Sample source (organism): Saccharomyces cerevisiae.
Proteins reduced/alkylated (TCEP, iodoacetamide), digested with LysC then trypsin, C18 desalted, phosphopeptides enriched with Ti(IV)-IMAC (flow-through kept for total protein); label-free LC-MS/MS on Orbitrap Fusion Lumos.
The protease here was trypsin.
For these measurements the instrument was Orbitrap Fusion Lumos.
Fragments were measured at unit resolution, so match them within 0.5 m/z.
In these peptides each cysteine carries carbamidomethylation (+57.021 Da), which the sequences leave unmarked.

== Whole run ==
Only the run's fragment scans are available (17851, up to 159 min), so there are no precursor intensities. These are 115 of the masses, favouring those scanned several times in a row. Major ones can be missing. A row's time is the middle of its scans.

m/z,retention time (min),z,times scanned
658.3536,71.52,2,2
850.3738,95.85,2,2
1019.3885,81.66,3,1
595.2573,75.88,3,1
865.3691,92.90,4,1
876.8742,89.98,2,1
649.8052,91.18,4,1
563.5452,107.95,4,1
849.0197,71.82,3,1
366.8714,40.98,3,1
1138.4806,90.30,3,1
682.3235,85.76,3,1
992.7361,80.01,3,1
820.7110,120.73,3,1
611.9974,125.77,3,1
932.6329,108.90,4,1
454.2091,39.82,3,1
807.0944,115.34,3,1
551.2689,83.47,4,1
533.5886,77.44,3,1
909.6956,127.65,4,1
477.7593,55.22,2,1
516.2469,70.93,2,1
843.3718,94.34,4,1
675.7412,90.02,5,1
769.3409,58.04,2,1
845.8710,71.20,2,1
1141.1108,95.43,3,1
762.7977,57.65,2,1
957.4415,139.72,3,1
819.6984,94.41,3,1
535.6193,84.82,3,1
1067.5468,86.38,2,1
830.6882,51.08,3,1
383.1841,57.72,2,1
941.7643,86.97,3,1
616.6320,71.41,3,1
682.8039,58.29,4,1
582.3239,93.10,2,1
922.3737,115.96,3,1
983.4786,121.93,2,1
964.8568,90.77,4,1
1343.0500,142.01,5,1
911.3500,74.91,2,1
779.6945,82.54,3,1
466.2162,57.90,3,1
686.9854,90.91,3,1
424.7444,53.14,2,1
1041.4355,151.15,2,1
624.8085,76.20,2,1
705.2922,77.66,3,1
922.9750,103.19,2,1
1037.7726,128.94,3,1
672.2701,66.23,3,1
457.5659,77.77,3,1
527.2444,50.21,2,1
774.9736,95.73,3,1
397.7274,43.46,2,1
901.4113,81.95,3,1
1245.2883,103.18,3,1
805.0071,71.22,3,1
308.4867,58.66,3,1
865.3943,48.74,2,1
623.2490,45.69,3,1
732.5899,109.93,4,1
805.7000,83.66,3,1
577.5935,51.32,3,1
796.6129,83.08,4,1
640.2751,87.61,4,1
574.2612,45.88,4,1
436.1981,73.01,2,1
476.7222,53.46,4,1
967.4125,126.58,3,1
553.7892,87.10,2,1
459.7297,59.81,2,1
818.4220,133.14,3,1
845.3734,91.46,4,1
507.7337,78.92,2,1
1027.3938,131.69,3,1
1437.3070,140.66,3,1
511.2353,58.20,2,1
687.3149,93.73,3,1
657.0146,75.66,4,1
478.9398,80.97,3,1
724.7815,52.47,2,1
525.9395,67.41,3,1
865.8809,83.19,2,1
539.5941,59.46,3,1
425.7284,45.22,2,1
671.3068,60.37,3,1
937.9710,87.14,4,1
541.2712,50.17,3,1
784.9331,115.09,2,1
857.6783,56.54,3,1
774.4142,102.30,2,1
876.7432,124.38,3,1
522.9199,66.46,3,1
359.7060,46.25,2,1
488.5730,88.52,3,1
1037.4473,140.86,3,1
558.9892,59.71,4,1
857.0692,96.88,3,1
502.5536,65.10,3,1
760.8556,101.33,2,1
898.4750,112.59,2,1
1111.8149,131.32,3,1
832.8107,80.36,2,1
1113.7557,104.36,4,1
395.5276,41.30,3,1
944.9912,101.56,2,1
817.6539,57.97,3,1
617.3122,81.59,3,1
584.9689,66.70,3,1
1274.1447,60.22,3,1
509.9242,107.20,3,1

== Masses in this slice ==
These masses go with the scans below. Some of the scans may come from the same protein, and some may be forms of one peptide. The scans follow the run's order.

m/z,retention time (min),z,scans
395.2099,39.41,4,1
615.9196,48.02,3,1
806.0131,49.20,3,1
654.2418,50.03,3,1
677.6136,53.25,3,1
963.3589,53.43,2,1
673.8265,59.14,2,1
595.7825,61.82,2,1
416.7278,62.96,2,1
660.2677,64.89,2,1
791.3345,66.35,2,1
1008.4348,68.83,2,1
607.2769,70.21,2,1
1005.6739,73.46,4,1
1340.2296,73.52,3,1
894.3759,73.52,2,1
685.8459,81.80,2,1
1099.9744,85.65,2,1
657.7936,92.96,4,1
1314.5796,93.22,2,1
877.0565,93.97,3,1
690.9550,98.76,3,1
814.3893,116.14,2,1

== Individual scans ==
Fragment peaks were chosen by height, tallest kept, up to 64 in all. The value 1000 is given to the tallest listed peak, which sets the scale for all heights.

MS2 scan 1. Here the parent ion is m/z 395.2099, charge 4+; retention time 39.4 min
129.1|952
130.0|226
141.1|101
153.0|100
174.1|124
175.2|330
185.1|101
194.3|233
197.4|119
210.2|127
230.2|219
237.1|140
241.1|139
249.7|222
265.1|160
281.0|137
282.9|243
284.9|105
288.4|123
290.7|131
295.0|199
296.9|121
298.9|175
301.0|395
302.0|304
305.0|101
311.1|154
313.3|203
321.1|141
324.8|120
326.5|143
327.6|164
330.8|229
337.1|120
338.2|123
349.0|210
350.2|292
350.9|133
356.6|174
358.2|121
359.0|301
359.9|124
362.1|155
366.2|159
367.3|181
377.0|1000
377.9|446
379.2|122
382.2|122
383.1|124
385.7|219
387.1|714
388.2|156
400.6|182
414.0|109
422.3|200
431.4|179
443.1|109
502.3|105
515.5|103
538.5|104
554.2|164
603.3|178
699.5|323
Marked peaks: [(175.2, "y1"), (387.1, "y3"), (515.5, "y4"), (699.5, "y6"), (383.1, "b3"), (388.2, "y3 isotope")]
Peptide: KSS[+79.9663]PATKVPSKPDR, favoured, 75% / KS[+79.9663]SPATKVPSKPDR, outside chance, 20%
The doubt is over which residue is modified.
Protein: FACT complex subunit SPT16 (SPT16, P32558)

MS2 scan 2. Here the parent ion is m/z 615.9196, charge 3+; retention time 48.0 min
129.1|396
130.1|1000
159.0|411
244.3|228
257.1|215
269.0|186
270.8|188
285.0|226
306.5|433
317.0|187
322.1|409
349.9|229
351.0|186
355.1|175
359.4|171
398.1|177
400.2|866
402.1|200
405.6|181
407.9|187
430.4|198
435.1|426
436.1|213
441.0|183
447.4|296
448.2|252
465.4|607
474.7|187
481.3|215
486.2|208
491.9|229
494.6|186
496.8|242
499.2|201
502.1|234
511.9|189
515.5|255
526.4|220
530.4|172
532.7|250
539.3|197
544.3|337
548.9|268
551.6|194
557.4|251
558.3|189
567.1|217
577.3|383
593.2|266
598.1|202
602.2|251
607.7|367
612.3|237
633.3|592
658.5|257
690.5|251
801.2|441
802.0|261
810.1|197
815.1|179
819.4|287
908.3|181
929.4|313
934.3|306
Marked peaks: [(435.1, "y4"), (285.0, "b2"), (400.2, "b3"), (612.3, "b5"), (306.5, "b5++"), (407.9, "b7++"), (929.4, "b8"), (465.4, "b8++"), (819.4, "y7-H3PO4"), (801.2, "b14-H3PO4++"), (257.1, "a2"), (129.1, "a1 or y1-H2O"), (159.0, "W immonium")]
Peptide: RKDPDSDDWS[+79.9663]ESNSK, uncertain, 40% / RKDPDSDDWSESNS[+79.9663]K, uncertain, 40% / RKDPDSDDWSES[+79.9663]NSK, outside chance, 20%
The doubt is over which residue is modified.
Protein: Inner nuclear membrane protein SRC1 (SRC1, Q03707)

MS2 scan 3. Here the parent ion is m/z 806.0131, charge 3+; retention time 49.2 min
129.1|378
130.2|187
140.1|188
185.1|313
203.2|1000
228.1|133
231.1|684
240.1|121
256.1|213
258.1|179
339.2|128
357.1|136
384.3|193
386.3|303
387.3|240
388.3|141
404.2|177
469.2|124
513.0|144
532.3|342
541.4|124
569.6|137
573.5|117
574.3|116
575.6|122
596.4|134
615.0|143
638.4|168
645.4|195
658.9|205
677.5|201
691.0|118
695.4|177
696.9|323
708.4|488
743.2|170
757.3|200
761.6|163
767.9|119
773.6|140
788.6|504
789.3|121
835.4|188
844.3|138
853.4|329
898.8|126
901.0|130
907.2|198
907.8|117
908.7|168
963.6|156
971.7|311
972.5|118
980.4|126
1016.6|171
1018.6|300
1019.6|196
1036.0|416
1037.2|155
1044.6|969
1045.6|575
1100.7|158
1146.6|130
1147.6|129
Marked peaks: [(404.2, "y3"), (532.3, "y4"), (645.4, "y5"), (1018.6, "y8"), (1146.6, "y9"), (638.4, "y10++"), (695.4, "y11++"), (788.6, "y13++"), (853.4, "y14++"), (231.1, "b2"), (129.1, "y1-H2O"), (1044.6, "y18-H3PO4++"), (696.9, "y18-H3PO4+++"), (357.1, "b4-H3PO4"), (743.2, "b7-H3PO4"), (691.0, "b12-H2O++"), (708.4, "b13-H3PO4++"), (203.2, "a2"), (773.6, "precursor-H3PO4+++"), (1019.6, "y8 isotope")]
Peptide: TEGS[+79.9663]EQEGENEKDEEIKQEK, secure, 98%
Protein: RNA polymerase II-associated protein 1 (PAF1, P38351)

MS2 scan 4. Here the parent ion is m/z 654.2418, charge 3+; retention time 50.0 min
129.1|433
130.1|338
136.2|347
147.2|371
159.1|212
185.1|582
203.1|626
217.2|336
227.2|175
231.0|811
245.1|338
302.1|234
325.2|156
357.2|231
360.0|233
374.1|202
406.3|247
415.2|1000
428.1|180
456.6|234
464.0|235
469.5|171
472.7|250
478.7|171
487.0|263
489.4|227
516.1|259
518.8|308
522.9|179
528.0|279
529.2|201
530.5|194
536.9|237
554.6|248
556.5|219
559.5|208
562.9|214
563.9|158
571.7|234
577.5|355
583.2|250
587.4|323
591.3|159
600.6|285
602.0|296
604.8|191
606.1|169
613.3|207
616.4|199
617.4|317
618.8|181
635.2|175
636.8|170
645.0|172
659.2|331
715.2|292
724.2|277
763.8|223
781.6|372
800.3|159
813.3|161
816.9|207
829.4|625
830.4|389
Marked peaks: [(147.2, "y1"), (715.2, "y6"), (231.0, "b2"), (302.1, "b3"), (129.1, "y1-H2O"), (617.4, "y6-H3PO4"), (813.3, "y7-NH3"), (602.0, "y11-H3PO4++"), (659.2, "y12-H3PO4++"), (781.6, "y14-H3PO4++"), (203.1, "a2"), (472.7, "y12+++ or y9-H3PO4++")]
Peptide: DDADEDEEDPDTRS[+79.9663]SGK, uncertain, 60% / DDADEDEEDPDTRSS[+79.9663]GK, outside chance, 30% / DDADEDEEDPDT[+79.9663]RSSGK, outside chance, 10%
The doubt is over which residue is modified.
Protein: V-type proton ATPase subunit B (VMA2, P16140)

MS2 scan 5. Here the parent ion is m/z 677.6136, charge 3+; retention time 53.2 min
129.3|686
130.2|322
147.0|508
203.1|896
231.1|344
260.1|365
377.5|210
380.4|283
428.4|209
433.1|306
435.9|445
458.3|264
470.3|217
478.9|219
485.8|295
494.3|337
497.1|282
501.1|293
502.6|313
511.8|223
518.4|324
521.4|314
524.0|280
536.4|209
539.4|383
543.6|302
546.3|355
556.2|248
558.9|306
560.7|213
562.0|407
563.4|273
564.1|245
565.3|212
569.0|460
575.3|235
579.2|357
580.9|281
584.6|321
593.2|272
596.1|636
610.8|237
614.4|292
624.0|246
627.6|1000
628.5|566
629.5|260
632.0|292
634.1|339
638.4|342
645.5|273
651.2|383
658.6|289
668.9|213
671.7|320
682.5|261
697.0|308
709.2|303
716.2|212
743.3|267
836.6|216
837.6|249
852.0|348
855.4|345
Relative to scan 3, the neutral mass is about 385.20 Da lighter. The peaks in common include scan 3's b2. Moved by the same mass, divided by the ion's charge: that scan's y4 to 147.0 (y1 here), y11++ to 502.6 (y8++ here), y13++ to 596.1 (y10++ here).
Marked peaks: [(147.0, "y1"), (518.4, "y4"), (502.6, "y8++"), (596.1, "y10++"), (231.1, "b2"), (614.4, "b6-H3PO4"), (837.6, "b15-H3PO4++"), (203.1, "a2"), (260.1, "y2 or a3"), (743.3, "b7-H3PO4 or y6-H2O"), (671.7, "precursor-H2O+++")]
Peptide: TEGS[+79.9663]EQEGENEKDEEIK, probable, 95% / T[+79.9663]EGSEQEGENEKDEEIK, outside chance, 5%
The doubt is over which residue is modified.
Protein: RNA polymerase II-associated protein 1 (PAF1, P38351)

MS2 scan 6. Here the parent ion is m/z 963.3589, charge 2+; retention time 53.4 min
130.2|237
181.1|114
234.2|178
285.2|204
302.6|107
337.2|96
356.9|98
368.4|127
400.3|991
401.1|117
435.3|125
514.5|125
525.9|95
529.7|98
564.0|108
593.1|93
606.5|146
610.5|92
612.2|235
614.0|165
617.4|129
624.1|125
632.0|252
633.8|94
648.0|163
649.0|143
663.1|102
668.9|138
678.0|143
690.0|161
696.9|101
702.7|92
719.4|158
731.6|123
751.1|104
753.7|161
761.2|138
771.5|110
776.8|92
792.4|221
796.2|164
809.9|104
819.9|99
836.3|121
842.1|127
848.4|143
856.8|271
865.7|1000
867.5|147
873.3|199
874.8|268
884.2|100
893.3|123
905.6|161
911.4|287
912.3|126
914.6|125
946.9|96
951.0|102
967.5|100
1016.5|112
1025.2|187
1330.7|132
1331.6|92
Marked peaks: [(234.2, "y2"), (435.3, "y4"), (285.2, "b2"), (400.3, "b3"), (612.2, "b5"), (130.2, "y1-NH3"), (761.2, "b6-H2O"), (796.2, "b7-H3PO4"), (911.4, "b8-H3PO4"), (914.6, "precursor-H3PO4++"), (912.3, "b8-H3PO4 isotope")]
Peptide: RKDPDS[+79.9663]DDWS[+79.9663]ESNSK, probable, 95%
Protein: Inner nuclear membrane protein SRC1 (SRC1, Q03707)

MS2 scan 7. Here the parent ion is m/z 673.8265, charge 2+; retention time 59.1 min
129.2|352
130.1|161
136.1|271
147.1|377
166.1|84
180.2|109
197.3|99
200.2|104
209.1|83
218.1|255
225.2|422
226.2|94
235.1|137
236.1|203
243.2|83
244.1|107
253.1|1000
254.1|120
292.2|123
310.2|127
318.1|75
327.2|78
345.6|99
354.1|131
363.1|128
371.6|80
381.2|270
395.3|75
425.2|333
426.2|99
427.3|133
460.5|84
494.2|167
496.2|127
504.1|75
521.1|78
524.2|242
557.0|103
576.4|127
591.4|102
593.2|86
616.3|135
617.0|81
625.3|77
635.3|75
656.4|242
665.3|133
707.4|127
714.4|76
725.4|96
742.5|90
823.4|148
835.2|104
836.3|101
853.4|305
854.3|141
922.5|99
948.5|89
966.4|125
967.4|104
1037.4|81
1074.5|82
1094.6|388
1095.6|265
Marked peaks: [(147.1, "y1"), (218.1, "y2"), (381.2, "y3"), (494.2, "y4"), (823.4, "y7"), (922.5, "y8"), (1037.4, "y9"), (1094.6, "y10"), (616.3, "y11++"), (253.1, "b2"), (310.2, "b3"), (425.2, "b4"), (524.2, "b5"), (725.4, "b7"), (853.4, "b8"), (427.3, "b8++"), (966.4, "b9"), (129.2, "y1-H2O"), (200.2, "y2-H2O"), (235.1, "b2-H2O"), (292.2, "b3-H2O"), (593.2, "b6-H2O"), (948.5, "b9-H2O"), (225.2, "a2"), (496.2, "a5"), (136.1, "Y immonium"), (426.2, "b4 isotope"), (854.3, "b8 isotope"), (1095.6, "y10 isotope")]
Peptide: DHGDVSNQLYAK, secure, 99%
Protein: V-type proton ATPase subunit B (VMA2, P16140)

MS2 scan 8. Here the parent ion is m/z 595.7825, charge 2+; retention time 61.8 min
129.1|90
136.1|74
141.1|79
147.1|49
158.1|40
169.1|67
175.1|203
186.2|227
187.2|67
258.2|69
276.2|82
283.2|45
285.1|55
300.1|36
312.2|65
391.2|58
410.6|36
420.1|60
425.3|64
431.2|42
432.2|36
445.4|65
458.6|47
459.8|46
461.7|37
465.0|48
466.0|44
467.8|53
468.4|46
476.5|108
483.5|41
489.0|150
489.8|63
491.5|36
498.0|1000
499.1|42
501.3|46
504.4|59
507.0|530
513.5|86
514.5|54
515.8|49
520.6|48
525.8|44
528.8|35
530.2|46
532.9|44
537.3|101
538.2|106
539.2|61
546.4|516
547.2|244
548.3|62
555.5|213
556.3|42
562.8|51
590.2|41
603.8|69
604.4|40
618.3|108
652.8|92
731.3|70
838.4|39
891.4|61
Marked peaks: [(147.1, "y1"), (276.2, "y2"), (391.2, "y3"), (504.4, "y4"), (618.3, "y5"), (731.3, "y6"), (891.4, "y7"), (186.2, "b2"), (300.1, "b3"), (129.1, "y1-H2O"), (258.2, "y2-H2O"), (169.1, "b2-NH3"), (283.2, "b3-NH3"), (158.1, "a2")]
Peptide: ANNCINLDEK, secure, 99%
Protein: Inositol-3-phosphate synthase (INO1, P11986)

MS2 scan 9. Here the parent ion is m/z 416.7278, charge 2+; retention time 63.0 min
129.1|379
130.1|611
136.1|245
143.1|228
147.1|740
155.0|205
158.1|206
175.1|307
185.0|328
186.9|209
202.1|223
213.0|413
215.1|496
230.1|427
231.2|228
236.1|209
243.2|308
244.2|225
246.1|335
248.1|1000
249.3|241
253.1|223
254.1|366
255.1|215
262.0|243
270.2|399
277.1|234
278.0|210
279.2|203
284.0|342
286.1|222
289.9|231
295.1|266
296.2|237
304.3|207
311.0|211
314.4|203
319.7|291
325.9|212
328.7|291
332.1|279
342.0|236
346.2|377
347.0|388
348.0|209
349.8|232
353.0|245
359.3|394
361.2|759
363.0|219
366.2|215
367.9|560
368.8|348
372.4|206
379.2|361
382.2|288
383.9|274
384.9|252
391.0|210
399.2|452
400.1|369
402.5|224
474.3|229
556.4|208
Marked peaks: [(147.1, "y1"), (248.1, "y2"), (361.2, "y3"), (474.3, "y4"), (230.1, "b2"), (129.1, "y1-H2O"), (213.0, "b2-NH3"), (202.1, "a2"), (359.3, "y6++ or b3")]
Peptide: DNELLTK, favoured, 70%
Protein: Inositol-3-phosphate synthase (INO1, P11986), if the peptide is right

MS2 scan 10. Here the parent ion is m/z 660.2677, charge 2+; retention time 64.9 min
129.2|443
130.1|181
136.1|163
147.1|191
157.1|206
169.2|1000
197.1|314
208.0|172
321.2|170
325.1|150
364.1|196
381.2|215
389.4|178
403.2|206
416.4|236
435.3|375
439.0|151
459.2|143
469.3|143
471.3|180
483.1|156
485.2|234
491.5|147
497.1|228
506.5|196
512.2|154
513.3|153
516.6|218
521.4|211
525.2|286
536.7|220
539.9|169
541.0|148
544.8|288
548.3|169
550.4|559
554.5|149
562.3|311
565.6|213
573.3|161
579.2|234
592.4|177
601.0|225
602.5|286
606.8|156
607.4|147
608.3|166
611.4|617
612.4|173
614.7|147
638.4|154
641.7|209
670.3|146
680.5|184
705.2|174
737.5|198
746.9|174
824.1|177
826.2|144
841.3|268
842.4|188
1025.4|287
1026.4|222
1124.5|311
Marked peaks: [(147.1, "y1"), (321.2, "y3"), (435.3, "y4"), (550.4, "y5"), (841.3, "y8"), (562.3, "y10++"), (197.1, "b2"), (364.1, "b3"), (129.2, "y1-H2O"), (1025.4, "y10-H3PO4"), (1124.5, "y11-H3PO4"), (381.2, "b4-H3PO4"), (548.3, "b5-H2O"), (525.2, "b6-H3PO4"), (169.2, "a2"), (611.4, "precursor-H3PO4++"), (842.4, "y8 isotope"), (1026.4, "y10-H3PO4 isotope")]
Peptide: PVS[+79.9663]DSGFDNSSK, probable, 95%
Protein: Uridine permease (FUI1, P38196)

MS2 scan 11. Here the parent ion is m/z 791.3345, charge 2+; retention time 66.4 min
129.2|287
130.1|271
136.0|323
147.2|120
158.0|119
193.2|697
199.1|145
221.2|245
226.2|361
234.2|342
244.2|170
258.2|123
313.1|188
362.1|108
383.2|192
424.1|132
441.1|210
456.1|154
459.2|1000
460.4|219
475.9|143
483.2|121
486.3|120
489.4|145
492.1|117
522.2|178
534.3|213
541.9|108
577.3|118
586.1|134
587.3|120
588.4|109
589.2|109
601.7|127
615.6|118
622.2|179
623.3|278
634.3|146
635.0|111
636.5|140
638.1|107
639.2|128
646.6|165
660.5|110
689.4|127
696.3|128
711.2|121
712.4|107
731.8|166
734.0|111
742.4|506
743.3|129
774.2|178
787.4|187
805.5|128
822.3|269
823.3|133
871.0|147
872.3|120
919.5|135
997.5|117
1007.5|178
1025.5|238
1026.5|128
Marked peaks: [(147.2, "y1"), (234.2, "y2"), (362.1, "y3"), (459.2, "y4"), (822.3, "y7"), (475.9, "y8++"), (221.2, "b2"), (129.2, "y1-H2O"), (689.4, "y6-H2O"), (534.3, "b5-H3PO4"), (1025.5, "b9-H3PO4"), (193.2, "a2"), (742.4, "precursor-H3PO4++"), (136.0, "Y immonium"), (460.4, "y4 isotope"), (823.3, "y7 isotope"), (1026.5, "b9-H3PO4 isotope")]
Peptide: GYES[+79.9663]DKDTFPQSK, probable, 90% / GYESDKDT[+79.9663]FPQSK, outside chance, 10%
The doubt is over which residue is modified.
Protein: Spindle assembly checkpoint serine/threonine-protein kinase BUB1 (BUB1, P41695)

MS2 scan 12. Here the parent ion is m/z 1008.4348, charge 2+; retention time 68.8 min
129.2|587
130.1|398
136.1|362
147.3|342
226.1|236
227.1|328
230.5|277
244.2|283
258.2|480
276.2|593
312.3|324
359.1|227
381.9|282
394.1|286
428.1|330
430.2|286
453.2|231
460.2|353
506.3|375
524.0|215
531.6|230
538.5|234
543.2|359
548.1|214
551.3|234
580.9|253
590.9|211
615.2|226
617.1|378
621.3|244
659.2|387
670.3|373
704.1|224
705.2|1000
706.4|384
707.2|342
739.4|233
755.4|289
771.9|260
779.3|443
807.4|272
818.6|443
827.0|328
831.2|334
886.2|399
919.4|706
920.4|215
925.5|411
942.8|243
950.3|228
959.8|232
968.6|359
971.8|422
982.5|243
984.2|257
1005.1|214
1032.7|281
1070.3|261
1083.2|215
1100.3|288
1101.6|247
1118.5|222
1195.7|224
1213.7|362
Marked peaks: [(147.3, "y1"), (276.2, "y2"), (506.3, "y4"), (705.2, "y6"), (818.6, "y7"), (919.4, "y8"), (1032.7, "y9"), (779.3, "y13++"), (244.2, "b2"), (460.2, "b4"), (984.2, "b8"), (129.2, "y1-H2O"), (226.1, "b2-H2O"), (227.1, "b2-NH3"), (739.4, "b6-NH3"), (1213.7, "b11-H3PO4"), (959.8, "precursor-H3PO4++"), (706.4, "y6 isotope"), (920.4, "y8 isotope")]
Peptide: KDTDS[+79.9663]ENNITIAQDDEK, probable, 90% / KDT[+79.9663]DSENNITIAQDDEK, outside chance, 5%
The doubt is over which residue is modified.
Protein: Uridine permease (FUI1, P38196)

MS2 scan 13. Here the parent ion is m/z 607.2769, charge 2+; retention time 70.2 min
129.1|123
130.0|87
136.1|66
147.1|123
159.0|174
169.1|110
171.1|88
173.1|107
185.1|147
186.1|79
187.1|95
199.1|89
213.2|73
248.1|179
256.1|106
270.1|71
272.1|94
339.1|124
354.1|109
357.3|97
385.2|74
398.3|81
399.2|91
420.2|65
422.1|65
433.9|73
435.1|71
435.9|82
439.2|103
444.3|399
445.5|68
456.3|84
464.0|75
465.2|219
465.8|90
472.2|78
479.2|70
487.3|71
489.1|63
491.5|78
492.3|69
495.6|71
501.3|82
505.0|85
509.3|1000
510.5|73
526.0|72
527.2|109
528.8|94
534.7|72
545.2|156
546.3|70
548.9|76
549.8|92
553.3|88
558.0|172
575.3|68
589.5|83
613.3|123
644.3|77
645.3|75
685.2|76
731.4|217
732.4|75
Marked peaks: [(147.1, "y1"), (248.1, "y2"), (444.3, "y4"), (545.2, "y5"), (644.3, "y6"), (731.4, "y7"), (549.8, "y10++"), (187.1, "b2"), (354.1, "b3"), (129.1, "y1-H2O"), (169.1, "b2-H2O"), (256.1, "b3-H3PO4"), (385.2, "b4-H3PO4"), (472.2, "b5-H3PO4"), (159.0, "a2"), (465.2, "b4-H2O or y9-H3PO4++"), (445.5, "y4 isotope"), (546.3, "y5 isotope"), (732.4, "y7 isotope")]
Peptide: DAS[+79.9663]ESVTPVTK, probable, 95%
Protein: Phosphatidate cytidylyltransferase (CDS1, P38221)

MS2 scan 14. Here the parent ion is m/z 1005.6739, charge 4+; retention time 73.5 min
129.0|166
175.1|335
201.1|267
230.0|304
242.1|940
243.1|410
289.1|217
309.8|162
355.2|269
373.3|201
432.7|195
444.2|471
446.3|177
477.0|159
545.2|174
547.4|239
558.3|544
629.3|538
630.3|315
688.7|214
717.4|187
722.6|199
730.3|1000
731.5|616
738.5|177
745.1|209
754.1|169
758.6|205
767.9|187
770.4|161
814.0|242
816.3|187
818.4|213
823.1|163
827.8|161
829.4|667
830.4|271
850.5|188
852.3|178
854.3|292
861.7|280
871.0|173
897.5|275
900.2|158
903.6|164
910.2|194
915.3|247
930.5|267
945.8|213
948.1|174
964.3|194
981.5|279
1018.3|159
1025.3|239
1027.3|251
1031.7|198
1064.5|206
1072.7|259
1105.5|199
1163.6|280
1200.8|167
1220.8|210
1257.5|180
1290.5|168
Marked peaks: [(175.1, "y1"), (444.2, "y4"), (558.3, "y5"), (629.3, "y6"), (730.3, "y7"), (829.4, "y8"), (930.5, "y9"), (964.3, "y27+++"), (242.1, "b2"), (355.2, "b3"), (830.4, "y8 isotope")]
Peptide: LQINDSDNDNDDNNNDNNKGDGNDDDNNTVTANPTAR picked at isotope +1, favoured, 70%
Protein: Uncharacterized protein YJR012C (YJR012C, P47087), if the peptide is right

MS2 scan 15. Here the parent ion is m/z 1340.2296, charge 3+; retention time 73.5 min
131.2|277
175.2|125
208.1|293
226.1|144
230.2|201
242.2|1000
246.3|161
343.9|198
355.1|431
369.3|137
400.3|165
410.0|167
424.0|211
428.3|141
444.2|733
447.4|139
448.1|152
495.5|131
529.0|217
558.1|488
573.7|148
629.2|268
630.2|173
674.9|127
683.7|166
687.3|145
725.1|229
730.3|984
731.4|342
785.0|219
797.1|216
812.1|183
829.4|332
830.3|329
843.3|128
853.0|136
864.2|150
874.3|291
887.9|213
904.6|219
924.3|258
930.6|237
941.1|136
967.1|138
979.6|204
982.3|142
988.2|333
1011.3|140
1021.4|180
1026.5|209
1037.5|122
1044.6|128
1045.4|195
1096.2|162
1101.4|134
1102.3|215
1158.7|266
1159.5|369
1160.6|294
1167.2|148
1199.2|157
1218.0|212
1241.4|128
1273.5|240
Marked peaks: [(175.2, "y1"), (246.3, "y2"), (444.2, "y4"), (558.1, "y5"), (629.2, "y6"), (730.3, "y7"), (829.4, "y8"), (930.6, "y9"), (1044.6, "y10"), (1158.7, "y11"), (924.3, "y18++"), (988.2, "y19++"), (1045.4, "y20++"), (1102.3, "y21++"), (1159.5, "y22++"), (242.2, "b2"), (355.1, "b3"), (1026.5, "y10-H2O"), (1273.5, "y12 or y24++"), (731.4, "y7 isotope")]
Peptide: LQINDSDNDNDDNNNDNNKGDGNDDDNNTVTANPTAR, probable, 90%
Protein: Uncharacterized protein YJR012C (YJR012C, P47087)

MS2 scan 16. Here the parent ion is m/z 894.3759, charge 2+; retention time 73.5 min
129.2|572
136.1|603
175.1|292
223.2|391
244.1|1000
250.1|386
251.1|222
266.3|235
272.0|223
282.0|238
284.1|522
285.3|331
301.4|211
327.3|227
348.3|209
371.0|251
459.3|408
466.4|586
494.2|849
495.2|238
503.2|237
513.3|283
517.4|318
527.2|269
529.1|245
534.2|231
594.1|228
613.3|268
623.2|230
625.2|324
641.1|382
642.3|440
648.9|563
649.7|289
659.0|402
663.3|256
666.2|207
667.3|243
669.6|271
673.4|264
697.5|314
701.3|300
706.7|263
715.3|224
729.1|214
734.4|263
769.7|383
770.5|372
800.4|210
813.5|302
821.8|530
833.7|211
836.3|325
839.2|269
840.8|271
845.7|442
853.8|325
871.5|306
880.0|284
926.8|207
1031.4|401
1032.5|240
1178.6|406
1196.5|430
Marked peaks: [(284.1, "y2"), (663.3, "y5"), (459.3, "y7++"), (244.1, "b2"), (494.2, "b4"), (641.1, "b5"), (871.5, "b7"), (129.2, "y1-H2O"), (266.3, "y2-H2O"), (1196.5, "y10-H3PO4"), (667.3, "y11-H3PO4++"), (623.2, "b5-H2O"), (613.3, "a5"), (845.7, "precursor-H3PO4++"), (136.1, "Y immonium"), (495.2, "b4 isotope")]
Peptide: DQLHFETSS[+79.9663]YSEHK, uncertain, 50% / DQLHFETS[+79.9663]SYSEHK, outside chance, 35% / DQLHFETSSYS[+79.9663]EHK, outside chance, 10%
The doubt is over which residue is modified.
Protein: Probable transporter SEO1 (SEO1, P39709)

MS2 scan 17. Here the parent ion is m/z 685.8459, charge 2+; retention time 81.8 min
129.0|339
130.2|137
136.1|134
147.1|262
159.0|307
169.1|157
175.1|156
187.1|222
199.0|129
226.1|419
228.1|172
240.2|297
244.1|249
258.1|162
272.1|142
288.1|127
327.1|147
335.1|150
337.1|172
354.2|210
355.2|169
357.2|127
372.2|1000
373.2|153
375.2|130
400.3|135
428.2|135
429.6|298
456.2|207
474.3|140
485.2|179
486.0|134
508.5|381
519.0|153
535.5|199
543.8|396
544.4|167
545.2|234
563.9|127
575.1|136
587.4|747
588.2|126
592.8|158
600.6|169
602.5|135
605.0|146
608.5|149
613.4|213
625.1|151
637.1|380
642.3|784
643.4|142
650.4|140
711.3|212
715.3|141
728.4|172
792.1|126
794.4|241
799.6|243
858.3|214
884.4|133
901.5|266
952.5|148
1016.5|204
Marked peaks: [(147.1, "y1"), (372.2, "y3"), (613.4, "y5"), (728.4, "y6"), (799.6, "y7"), (400.3, "y7++"), (592.8, "y10++"), (187.1, "b2"), (258.1, "b3"), (129.0, "y1-H2O"), (508.5, "y9-H3PO4++"), (543.8, "y10-H3PO4++"), (587.4, "y11-H3PO4++"), (169.1, "b2-H2O"), (240.2, "b3-H2O"), (327.1, "b4-H3PO4"), (474.3, "b5-H3PO4"), (545.2, "b6-H3PO4"), (901.5, "b9-H3PO4"), (563.9, "b11-H3PO4++"), (159.0, "a2"), (637.1, "precursor-H3PO4++"), (373.2, "y3 isotope")]
Peptide: VSAS[+79.9663]FADKLPQK, secure, 98%
Protein: Inner nuclear membrane protein SRC1 (SRC1, Q03707)

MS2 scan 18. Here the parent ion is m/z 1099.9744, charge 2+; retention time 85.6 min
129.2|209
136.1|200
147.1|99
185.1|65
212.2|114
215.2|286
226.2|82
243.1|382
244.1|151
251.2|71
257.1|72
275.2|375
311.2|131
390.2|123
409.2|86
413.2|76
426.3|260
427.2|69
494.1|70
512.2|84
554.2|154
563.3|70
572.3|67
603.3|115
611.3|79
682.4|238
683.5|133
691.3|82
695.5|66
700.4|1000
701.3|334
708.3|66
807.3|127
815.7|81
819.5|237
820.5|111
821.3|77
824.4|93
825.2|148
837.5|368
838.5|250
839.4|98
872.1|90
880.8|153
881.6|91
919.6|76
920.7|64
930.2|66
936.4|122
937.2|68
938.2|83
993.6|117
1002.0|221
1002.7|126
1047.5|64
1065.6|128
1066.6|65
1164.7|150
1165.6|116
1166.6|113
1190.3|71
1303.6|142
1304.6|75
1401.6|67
Marked peaks: [(147.1, "y1"), (275.2, "y2"), (390.2, "y3"), (603.3, "y5"), (700.4, "y6"), (837.5, "y7"), (936.4, "y8"), (1065.6, "y9"), (1164.7, "y10"), (243.1, "b2"), (129.2, "y1-H2O"), (257.1, "y2-H2O"), (682.4, "y6-H2O"), (819.5, "y7-H2O"), (919.6, "y8-NH3"), (1047.5, "y9-H2O"), (930.2, "y16-H3PO4++"), (1401.6, "b12-H3PO4"), (215.2, "a2"), (683.5, "y6-H2O isotope"), (701.3, "y6 isotope"), (820.5, "y7-H2O isotope"), (838.5, "y7 isotope"), (1066.6, "y9 isotope"), (1165.6, "y10 isotope")]
Peptide: IELS[+79.9663]DDS[+79.9663]DVEVHPNVDKK, secure, 99%
Protein: Hsp90 co-chaperone Cdc37 (CDC37, P06101)

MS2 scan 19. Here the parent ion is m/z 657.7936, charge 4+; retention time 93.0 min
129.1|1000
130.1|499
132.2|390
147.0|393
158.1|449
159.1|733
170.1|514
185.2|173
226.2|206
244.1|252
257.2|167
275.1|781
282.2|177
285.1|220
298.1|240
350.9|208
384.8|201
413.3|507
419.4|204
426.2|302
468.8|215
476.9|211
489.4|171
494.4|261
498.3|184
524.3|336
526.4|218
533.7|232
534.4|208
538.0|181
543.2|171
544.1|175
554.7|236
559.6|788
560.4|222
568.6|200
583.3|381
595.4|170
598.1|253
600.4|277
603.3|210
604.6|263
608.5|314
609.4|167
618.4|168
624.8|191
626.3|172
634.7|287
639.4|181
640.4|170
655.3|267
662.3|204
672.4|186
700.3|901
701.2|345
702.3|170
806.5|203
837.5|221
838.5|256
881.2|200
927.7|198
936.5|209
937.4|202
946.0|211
Against scan 18, the neutral mass is about 429.21 Da heavier. The peaks in common include that scan's y1, y2, y5, y6, y7 and y8. Shifted by that mass: scan 18's b2 to 672.4 (b5 here).
Marked peaks: [(147.0, "y1"), (275.1, "y2"), (489.4, "y4"), (603.3, "y5"), (700.3, "y6"), (837.5, "y7"), (419.4, "y7++"), (936.5, "y8"), (468.8, "y8++"), (583.3, "y10++"), (559.6, "y14+++"), (543.2, "b4"), (672.4, "b5"), (534.4, "b8++"), (129.1, "y1-H2O"), (257.2, "y2-H2O"), (655.3, "b5-NH3"), (626.3, "b10-H3PO4++"), (159.1, "W immonium"), (701.2, "y6 isotope")]
Peptide: WDKIELS[+79.9663]DDS[+79.9663]DVEVHPNVDKK, secure, 99%
Protein: Hsp90 co-chaperone Cdc37 (CDC37, P06101)

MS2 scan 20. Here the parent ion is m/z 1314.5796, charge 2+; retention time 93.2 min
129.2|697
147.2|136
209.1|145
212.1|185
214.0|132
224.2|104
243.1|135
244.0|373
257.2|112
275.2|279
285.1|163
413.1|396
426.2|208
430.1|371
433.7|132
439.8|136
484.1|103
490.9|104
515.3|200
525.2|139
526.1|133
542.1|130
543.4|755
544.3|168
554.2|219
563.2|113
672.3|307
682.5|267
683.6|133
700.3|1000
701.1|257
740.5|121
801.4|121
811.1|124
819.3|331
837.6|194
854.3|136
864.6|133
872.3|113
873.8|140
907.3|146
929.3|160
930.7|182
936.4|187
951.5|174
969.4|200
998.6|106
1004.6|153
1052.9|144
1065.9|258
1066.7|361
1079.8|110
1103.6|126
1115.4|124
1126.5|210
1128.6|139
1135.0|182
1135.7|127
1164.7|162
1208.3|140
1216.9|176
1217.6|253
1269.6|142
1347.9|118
Same neutral mass as scan 19, in a different charge state and at about the same time. Shared peaks include scan 19's b4, b5, y1, y2, y6, y7 and y8.
Marked peaks: [(147.2, "y1"), (275.2, "y2"), (700.3, "y6"), (837.6, "y7"), (936.4, "y8"), (1164.7, "y10"), (430.1, "b3"), (543.4, "b4"), (672.3, "b5"), (129.2, "y1-H2O"), (257.2, "y2-H2O"), (413.1, "b3-NH3"), (525.2, "b4-H2O"), (854.3, "b7-H3PO4"), (969.4, "b8-H3PO4"), (1128.6, "b19-H3PO4++"), (515.3, "a4"), (544.3, "b4 isotope"), (701.1, "y6 isotope")]
Peptide: WDKIELS[+79.9663]DDS[+79.9663]DVEVHPNVDKK, secure, 99%
Protein: Hsp90 co-chaperone Cdc37 (CDC37, P06101)

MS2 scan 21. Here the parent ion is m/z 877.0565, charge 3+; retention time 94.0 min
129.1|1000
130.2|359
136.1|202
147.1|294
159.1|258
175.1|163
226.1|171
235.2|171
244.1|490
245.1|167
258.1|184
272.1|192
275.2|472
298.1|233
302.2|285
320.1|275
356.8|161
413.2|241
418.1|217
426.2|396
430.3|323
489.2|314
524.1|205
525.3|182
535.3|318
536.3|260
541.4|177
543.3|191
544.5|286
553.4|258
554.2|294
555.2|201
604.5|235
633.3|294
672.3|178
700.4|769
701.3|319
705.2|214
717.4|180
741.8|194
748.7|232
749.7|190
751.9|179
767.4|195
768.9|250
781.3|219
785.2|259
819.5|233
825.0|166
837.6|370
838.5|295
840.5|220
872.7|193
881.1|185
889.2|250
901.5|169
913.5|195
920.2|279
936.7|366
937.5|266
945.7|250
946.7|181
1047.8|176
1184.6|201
Marked peaks: [(147.1, "y1"), (275.2, "y2"), (489.2, "y4"), (700.4, "y6"), (837.6, "y7"), (936.7, "y8"), (781.3, "y13++"), (430.3, "b3"), (543.3, "b4"), (272.1, "b4++"), (672.3, "b5"), (129.1, "y1-H2O"), (258.1, "y2-NH3"), (819.5, "y7-H2O"), (413.2, "b3-NH3"), (767.4, "b6-H2O"), (302.2, "b2 or y5++"), (159.1, "W immonium"), (701.3, "y6 isotope"), (937.5, "y8 isotope")]
Peptide: WDKIELS[+79.9663]DDS[+79.9663]DVEVHPNVDKK picked at isotope +1, secure, 99%
Protein: Hsp90 co-chaperone Cdc37 (CDC37, P06101)

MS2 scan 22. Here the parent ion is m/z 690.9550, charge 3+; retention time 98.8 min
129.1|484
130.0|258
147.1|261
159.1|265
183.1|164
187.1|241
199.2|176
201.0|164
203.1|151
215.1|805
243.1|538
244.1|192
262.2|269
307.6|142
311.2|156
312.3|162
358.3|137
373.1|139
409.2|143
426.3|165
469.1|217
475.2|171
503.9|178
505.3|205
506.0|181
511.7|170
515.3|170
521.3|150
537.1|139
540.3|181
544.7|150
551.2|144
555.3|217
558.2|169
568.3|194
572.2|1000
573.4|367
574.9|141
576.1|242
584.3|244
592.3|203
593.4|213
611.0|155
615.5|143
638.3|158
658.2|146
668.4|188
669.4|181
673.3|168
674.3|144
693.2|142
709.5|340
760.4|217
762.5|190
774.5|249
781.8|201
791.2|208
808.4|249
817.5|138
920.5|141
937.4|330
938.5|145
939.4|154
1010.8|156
Compared with scan 18, this peptide measures about 128.09 Da lighter. Recurring here: that scan's b2 and y1. Shifted by that mass: that scan's y3 to 262.2 (y2 here), y5 to 475.2 (y4 here), y6 to 572.2 (y5 here), y7 to 709.5 (y6 here), y8 to 808.4 (y7 here).
Marked peaks: [(147.1, "y1"), (262.2, "y2"), (475.2, "y4"), (572.2, "y5"), (709.5, "y6"), (808.4, "y7"), (937.4, "y8"), (243.1, "b2"), (638.3, "b5"), (129.1, "y1-H2O"), (555.3, "y5-NH3"), (668.4, "y12-H3PO4++"), (540.3, "b5-H3PO4"), (215.1, "a2"), (469.1, "b8-H3PO4++ or y8++"), (573.4, "y5 isotope"), (938.5, "y8 isotope")]
Peptide: IELS[+79.9663]DDS[+79.9663]DVEVHPNVDK, secure, 99%
Protein: Hsp90 co-chaperone Cdc37 (CDC37, P06101)

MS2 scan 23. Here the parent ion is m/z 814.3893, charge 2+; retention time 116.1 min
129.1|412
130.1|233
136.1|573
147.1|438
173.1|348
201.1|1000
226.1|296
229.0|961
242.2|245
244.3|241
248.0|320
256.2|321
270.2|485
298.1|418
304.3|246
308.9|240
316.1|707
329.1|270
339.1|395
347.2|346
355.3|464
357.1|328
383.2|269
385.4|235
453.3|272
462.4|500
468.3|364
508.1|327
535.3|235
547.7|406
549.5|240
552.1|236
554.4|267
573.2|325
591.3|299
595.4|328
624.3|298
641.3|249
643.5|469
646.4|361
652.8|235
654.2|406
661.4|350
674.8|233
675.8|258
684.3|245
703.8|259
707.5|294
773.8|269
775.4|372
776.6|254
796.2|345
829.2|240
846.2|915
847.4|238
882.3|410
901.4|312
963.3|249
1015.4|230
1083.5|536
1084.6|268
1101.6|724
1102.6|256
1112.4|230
Marked peaks: [(147.1, "y1"), (248.0, "y2"), (347.2, "y3"), (462.4, "y4"), (661.4, "y6"), (775.4, "y7"), (846.2, "y8"), (1112.4, "y10"), (229.0, "b2"), (316.1, "b3"), (129.1, "y1-H2O"), (1101.6, "y11-H3PO4"), (298.1, "b3-H2O"), (684.3, "b7-H3PO4"), (201.1, "a2"), (847.4, "y8 isotope"), (1102.6, "y11-H3PO4 isotope")]
Peptide: DLSLSS[+79.9663]VANAQDVTK, favoured, 80% / DLSLS[+79.9663]SVANAQDVTK, outside chance, 15%
The doubt is over which residue is modified.
Protein: Flavin carrier protein 1 (FLC1, Q08967)

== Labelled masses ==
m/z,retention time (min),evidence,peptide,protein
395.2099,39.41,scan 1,KSS[+79.9663]PATKVPSKPDR (site uncertain),SPT16
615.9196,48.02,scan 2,RKDPDSDDWS[+79.9663]ESNSK (site uncertain),SRC1
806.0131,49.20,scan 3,TEGS[+79.9663]EQEGENEKDEEIKQEK,PAF1
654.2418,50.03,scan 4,DDADEDEEDPDTRS[+79.9663]SGK (site uncertain),VMA2
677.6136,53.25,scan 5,TEGS[+79.9663]EQEGENEKDEEIK (site uncertain),PAF1
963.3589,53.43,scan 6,RKDPDS[+79.9663]DDWS[+79.9663]ESNSK,SRC1
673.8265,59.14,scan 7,DHGDVSNQLYAK,VMA2
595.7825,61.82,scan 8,ANNCINLDEK,INO1
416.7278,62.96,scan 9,DNELLTK (uncertain),"INO1, if the peptide is right"
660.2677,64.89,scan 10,PVS[+79.9663]DSGFDNSSK,FUI1
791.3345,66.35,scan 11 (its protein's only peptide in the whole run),GYES[+79.9663]DKDTFPQSK (site uncertain),BUB1 (rests on one peptide)
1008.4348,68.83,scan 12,KDTDS[+79.9663]ENNITIAQDDEK (site uncertain),FUI1
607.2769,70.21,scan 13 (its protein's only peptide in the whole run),DAS[+79.9663]ESVTPVTK,CDS1 (rests on one peptide)
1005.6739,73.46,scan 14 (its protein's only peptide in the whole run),LQINDSDNDNDDNNNDNNKGDGNDDDNNTVTANPTAR picked at isotope +1 (uncertain),"YJR012C, if the peptide is right (rests on one peptide)"
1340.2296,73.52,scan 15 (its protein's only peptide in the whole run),LQINDSDNDNDDNNNDNNKGDGNDDDNNTVTANPTAR,YJR012C (rests on one peptide)
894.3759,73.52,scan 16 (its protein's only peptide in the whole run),DQLHFETSS[+79.9663]YSEHK (site uncertain),SEO1 (rests on one peptide)
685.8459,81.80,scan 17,VSAS[+79.9663]FADKLPQK,SRC1
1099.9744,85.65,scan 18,IELS[+79.9663]DDS[+79.9663]DVEVHPNVDKK,CDC37
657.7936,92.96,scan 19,WDKIELS[+79.9663]DDS[+79.9663]DVEVHPNVDKK,CDC37
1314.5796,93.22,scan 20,WDKIELS[+79.9663]DDS[+79.9663]DVEVHPNVDKK,CDC37
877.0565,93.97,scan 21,WDKIELS[+79.9663]DDS[+79.9663]DVEVHPNVDKK picked at isotope +1,CDC37
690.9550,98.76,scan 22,IELS[+79.9663]DDS[+79.9663]DVEVHPNVDK,CDC37
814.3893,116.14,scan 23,DLSLSS[+79.9663]VANAQDVTK (site uncertain),FLC1

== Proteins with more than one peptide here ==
- Scans 2, 6 and 17: 2 peptides of Inner nuclear membrane protein SRC1 (SRC1, Q03707). These scans cover residues 176-190 and 298-309 of its 834 residues.
- Scans 3 and 5: 2 peptides of RNA polymerase II-associated protein 1 (PAF1, P38351). These scans cover residues 385-404 of its 445 residues.
- Scans 4 and 7: 2 peptides of V-type proton ATPase subunit B (VMA2, P16140). These scans cover residues 395-406 and 490-506 of its 517 residues.
- Scans 10 and 12: 2 peptides of Uridine permease (FUI1, P38196). These scans cover residues 2-13 and 52-68 of its 639 residues.
- Scans 18, 19, 20, 21 and 22: 3 peptides of Hsp90 co-chaperone Cdc37 (CDC37, P06101). These scans cover residues 8-28 of its 506 residues.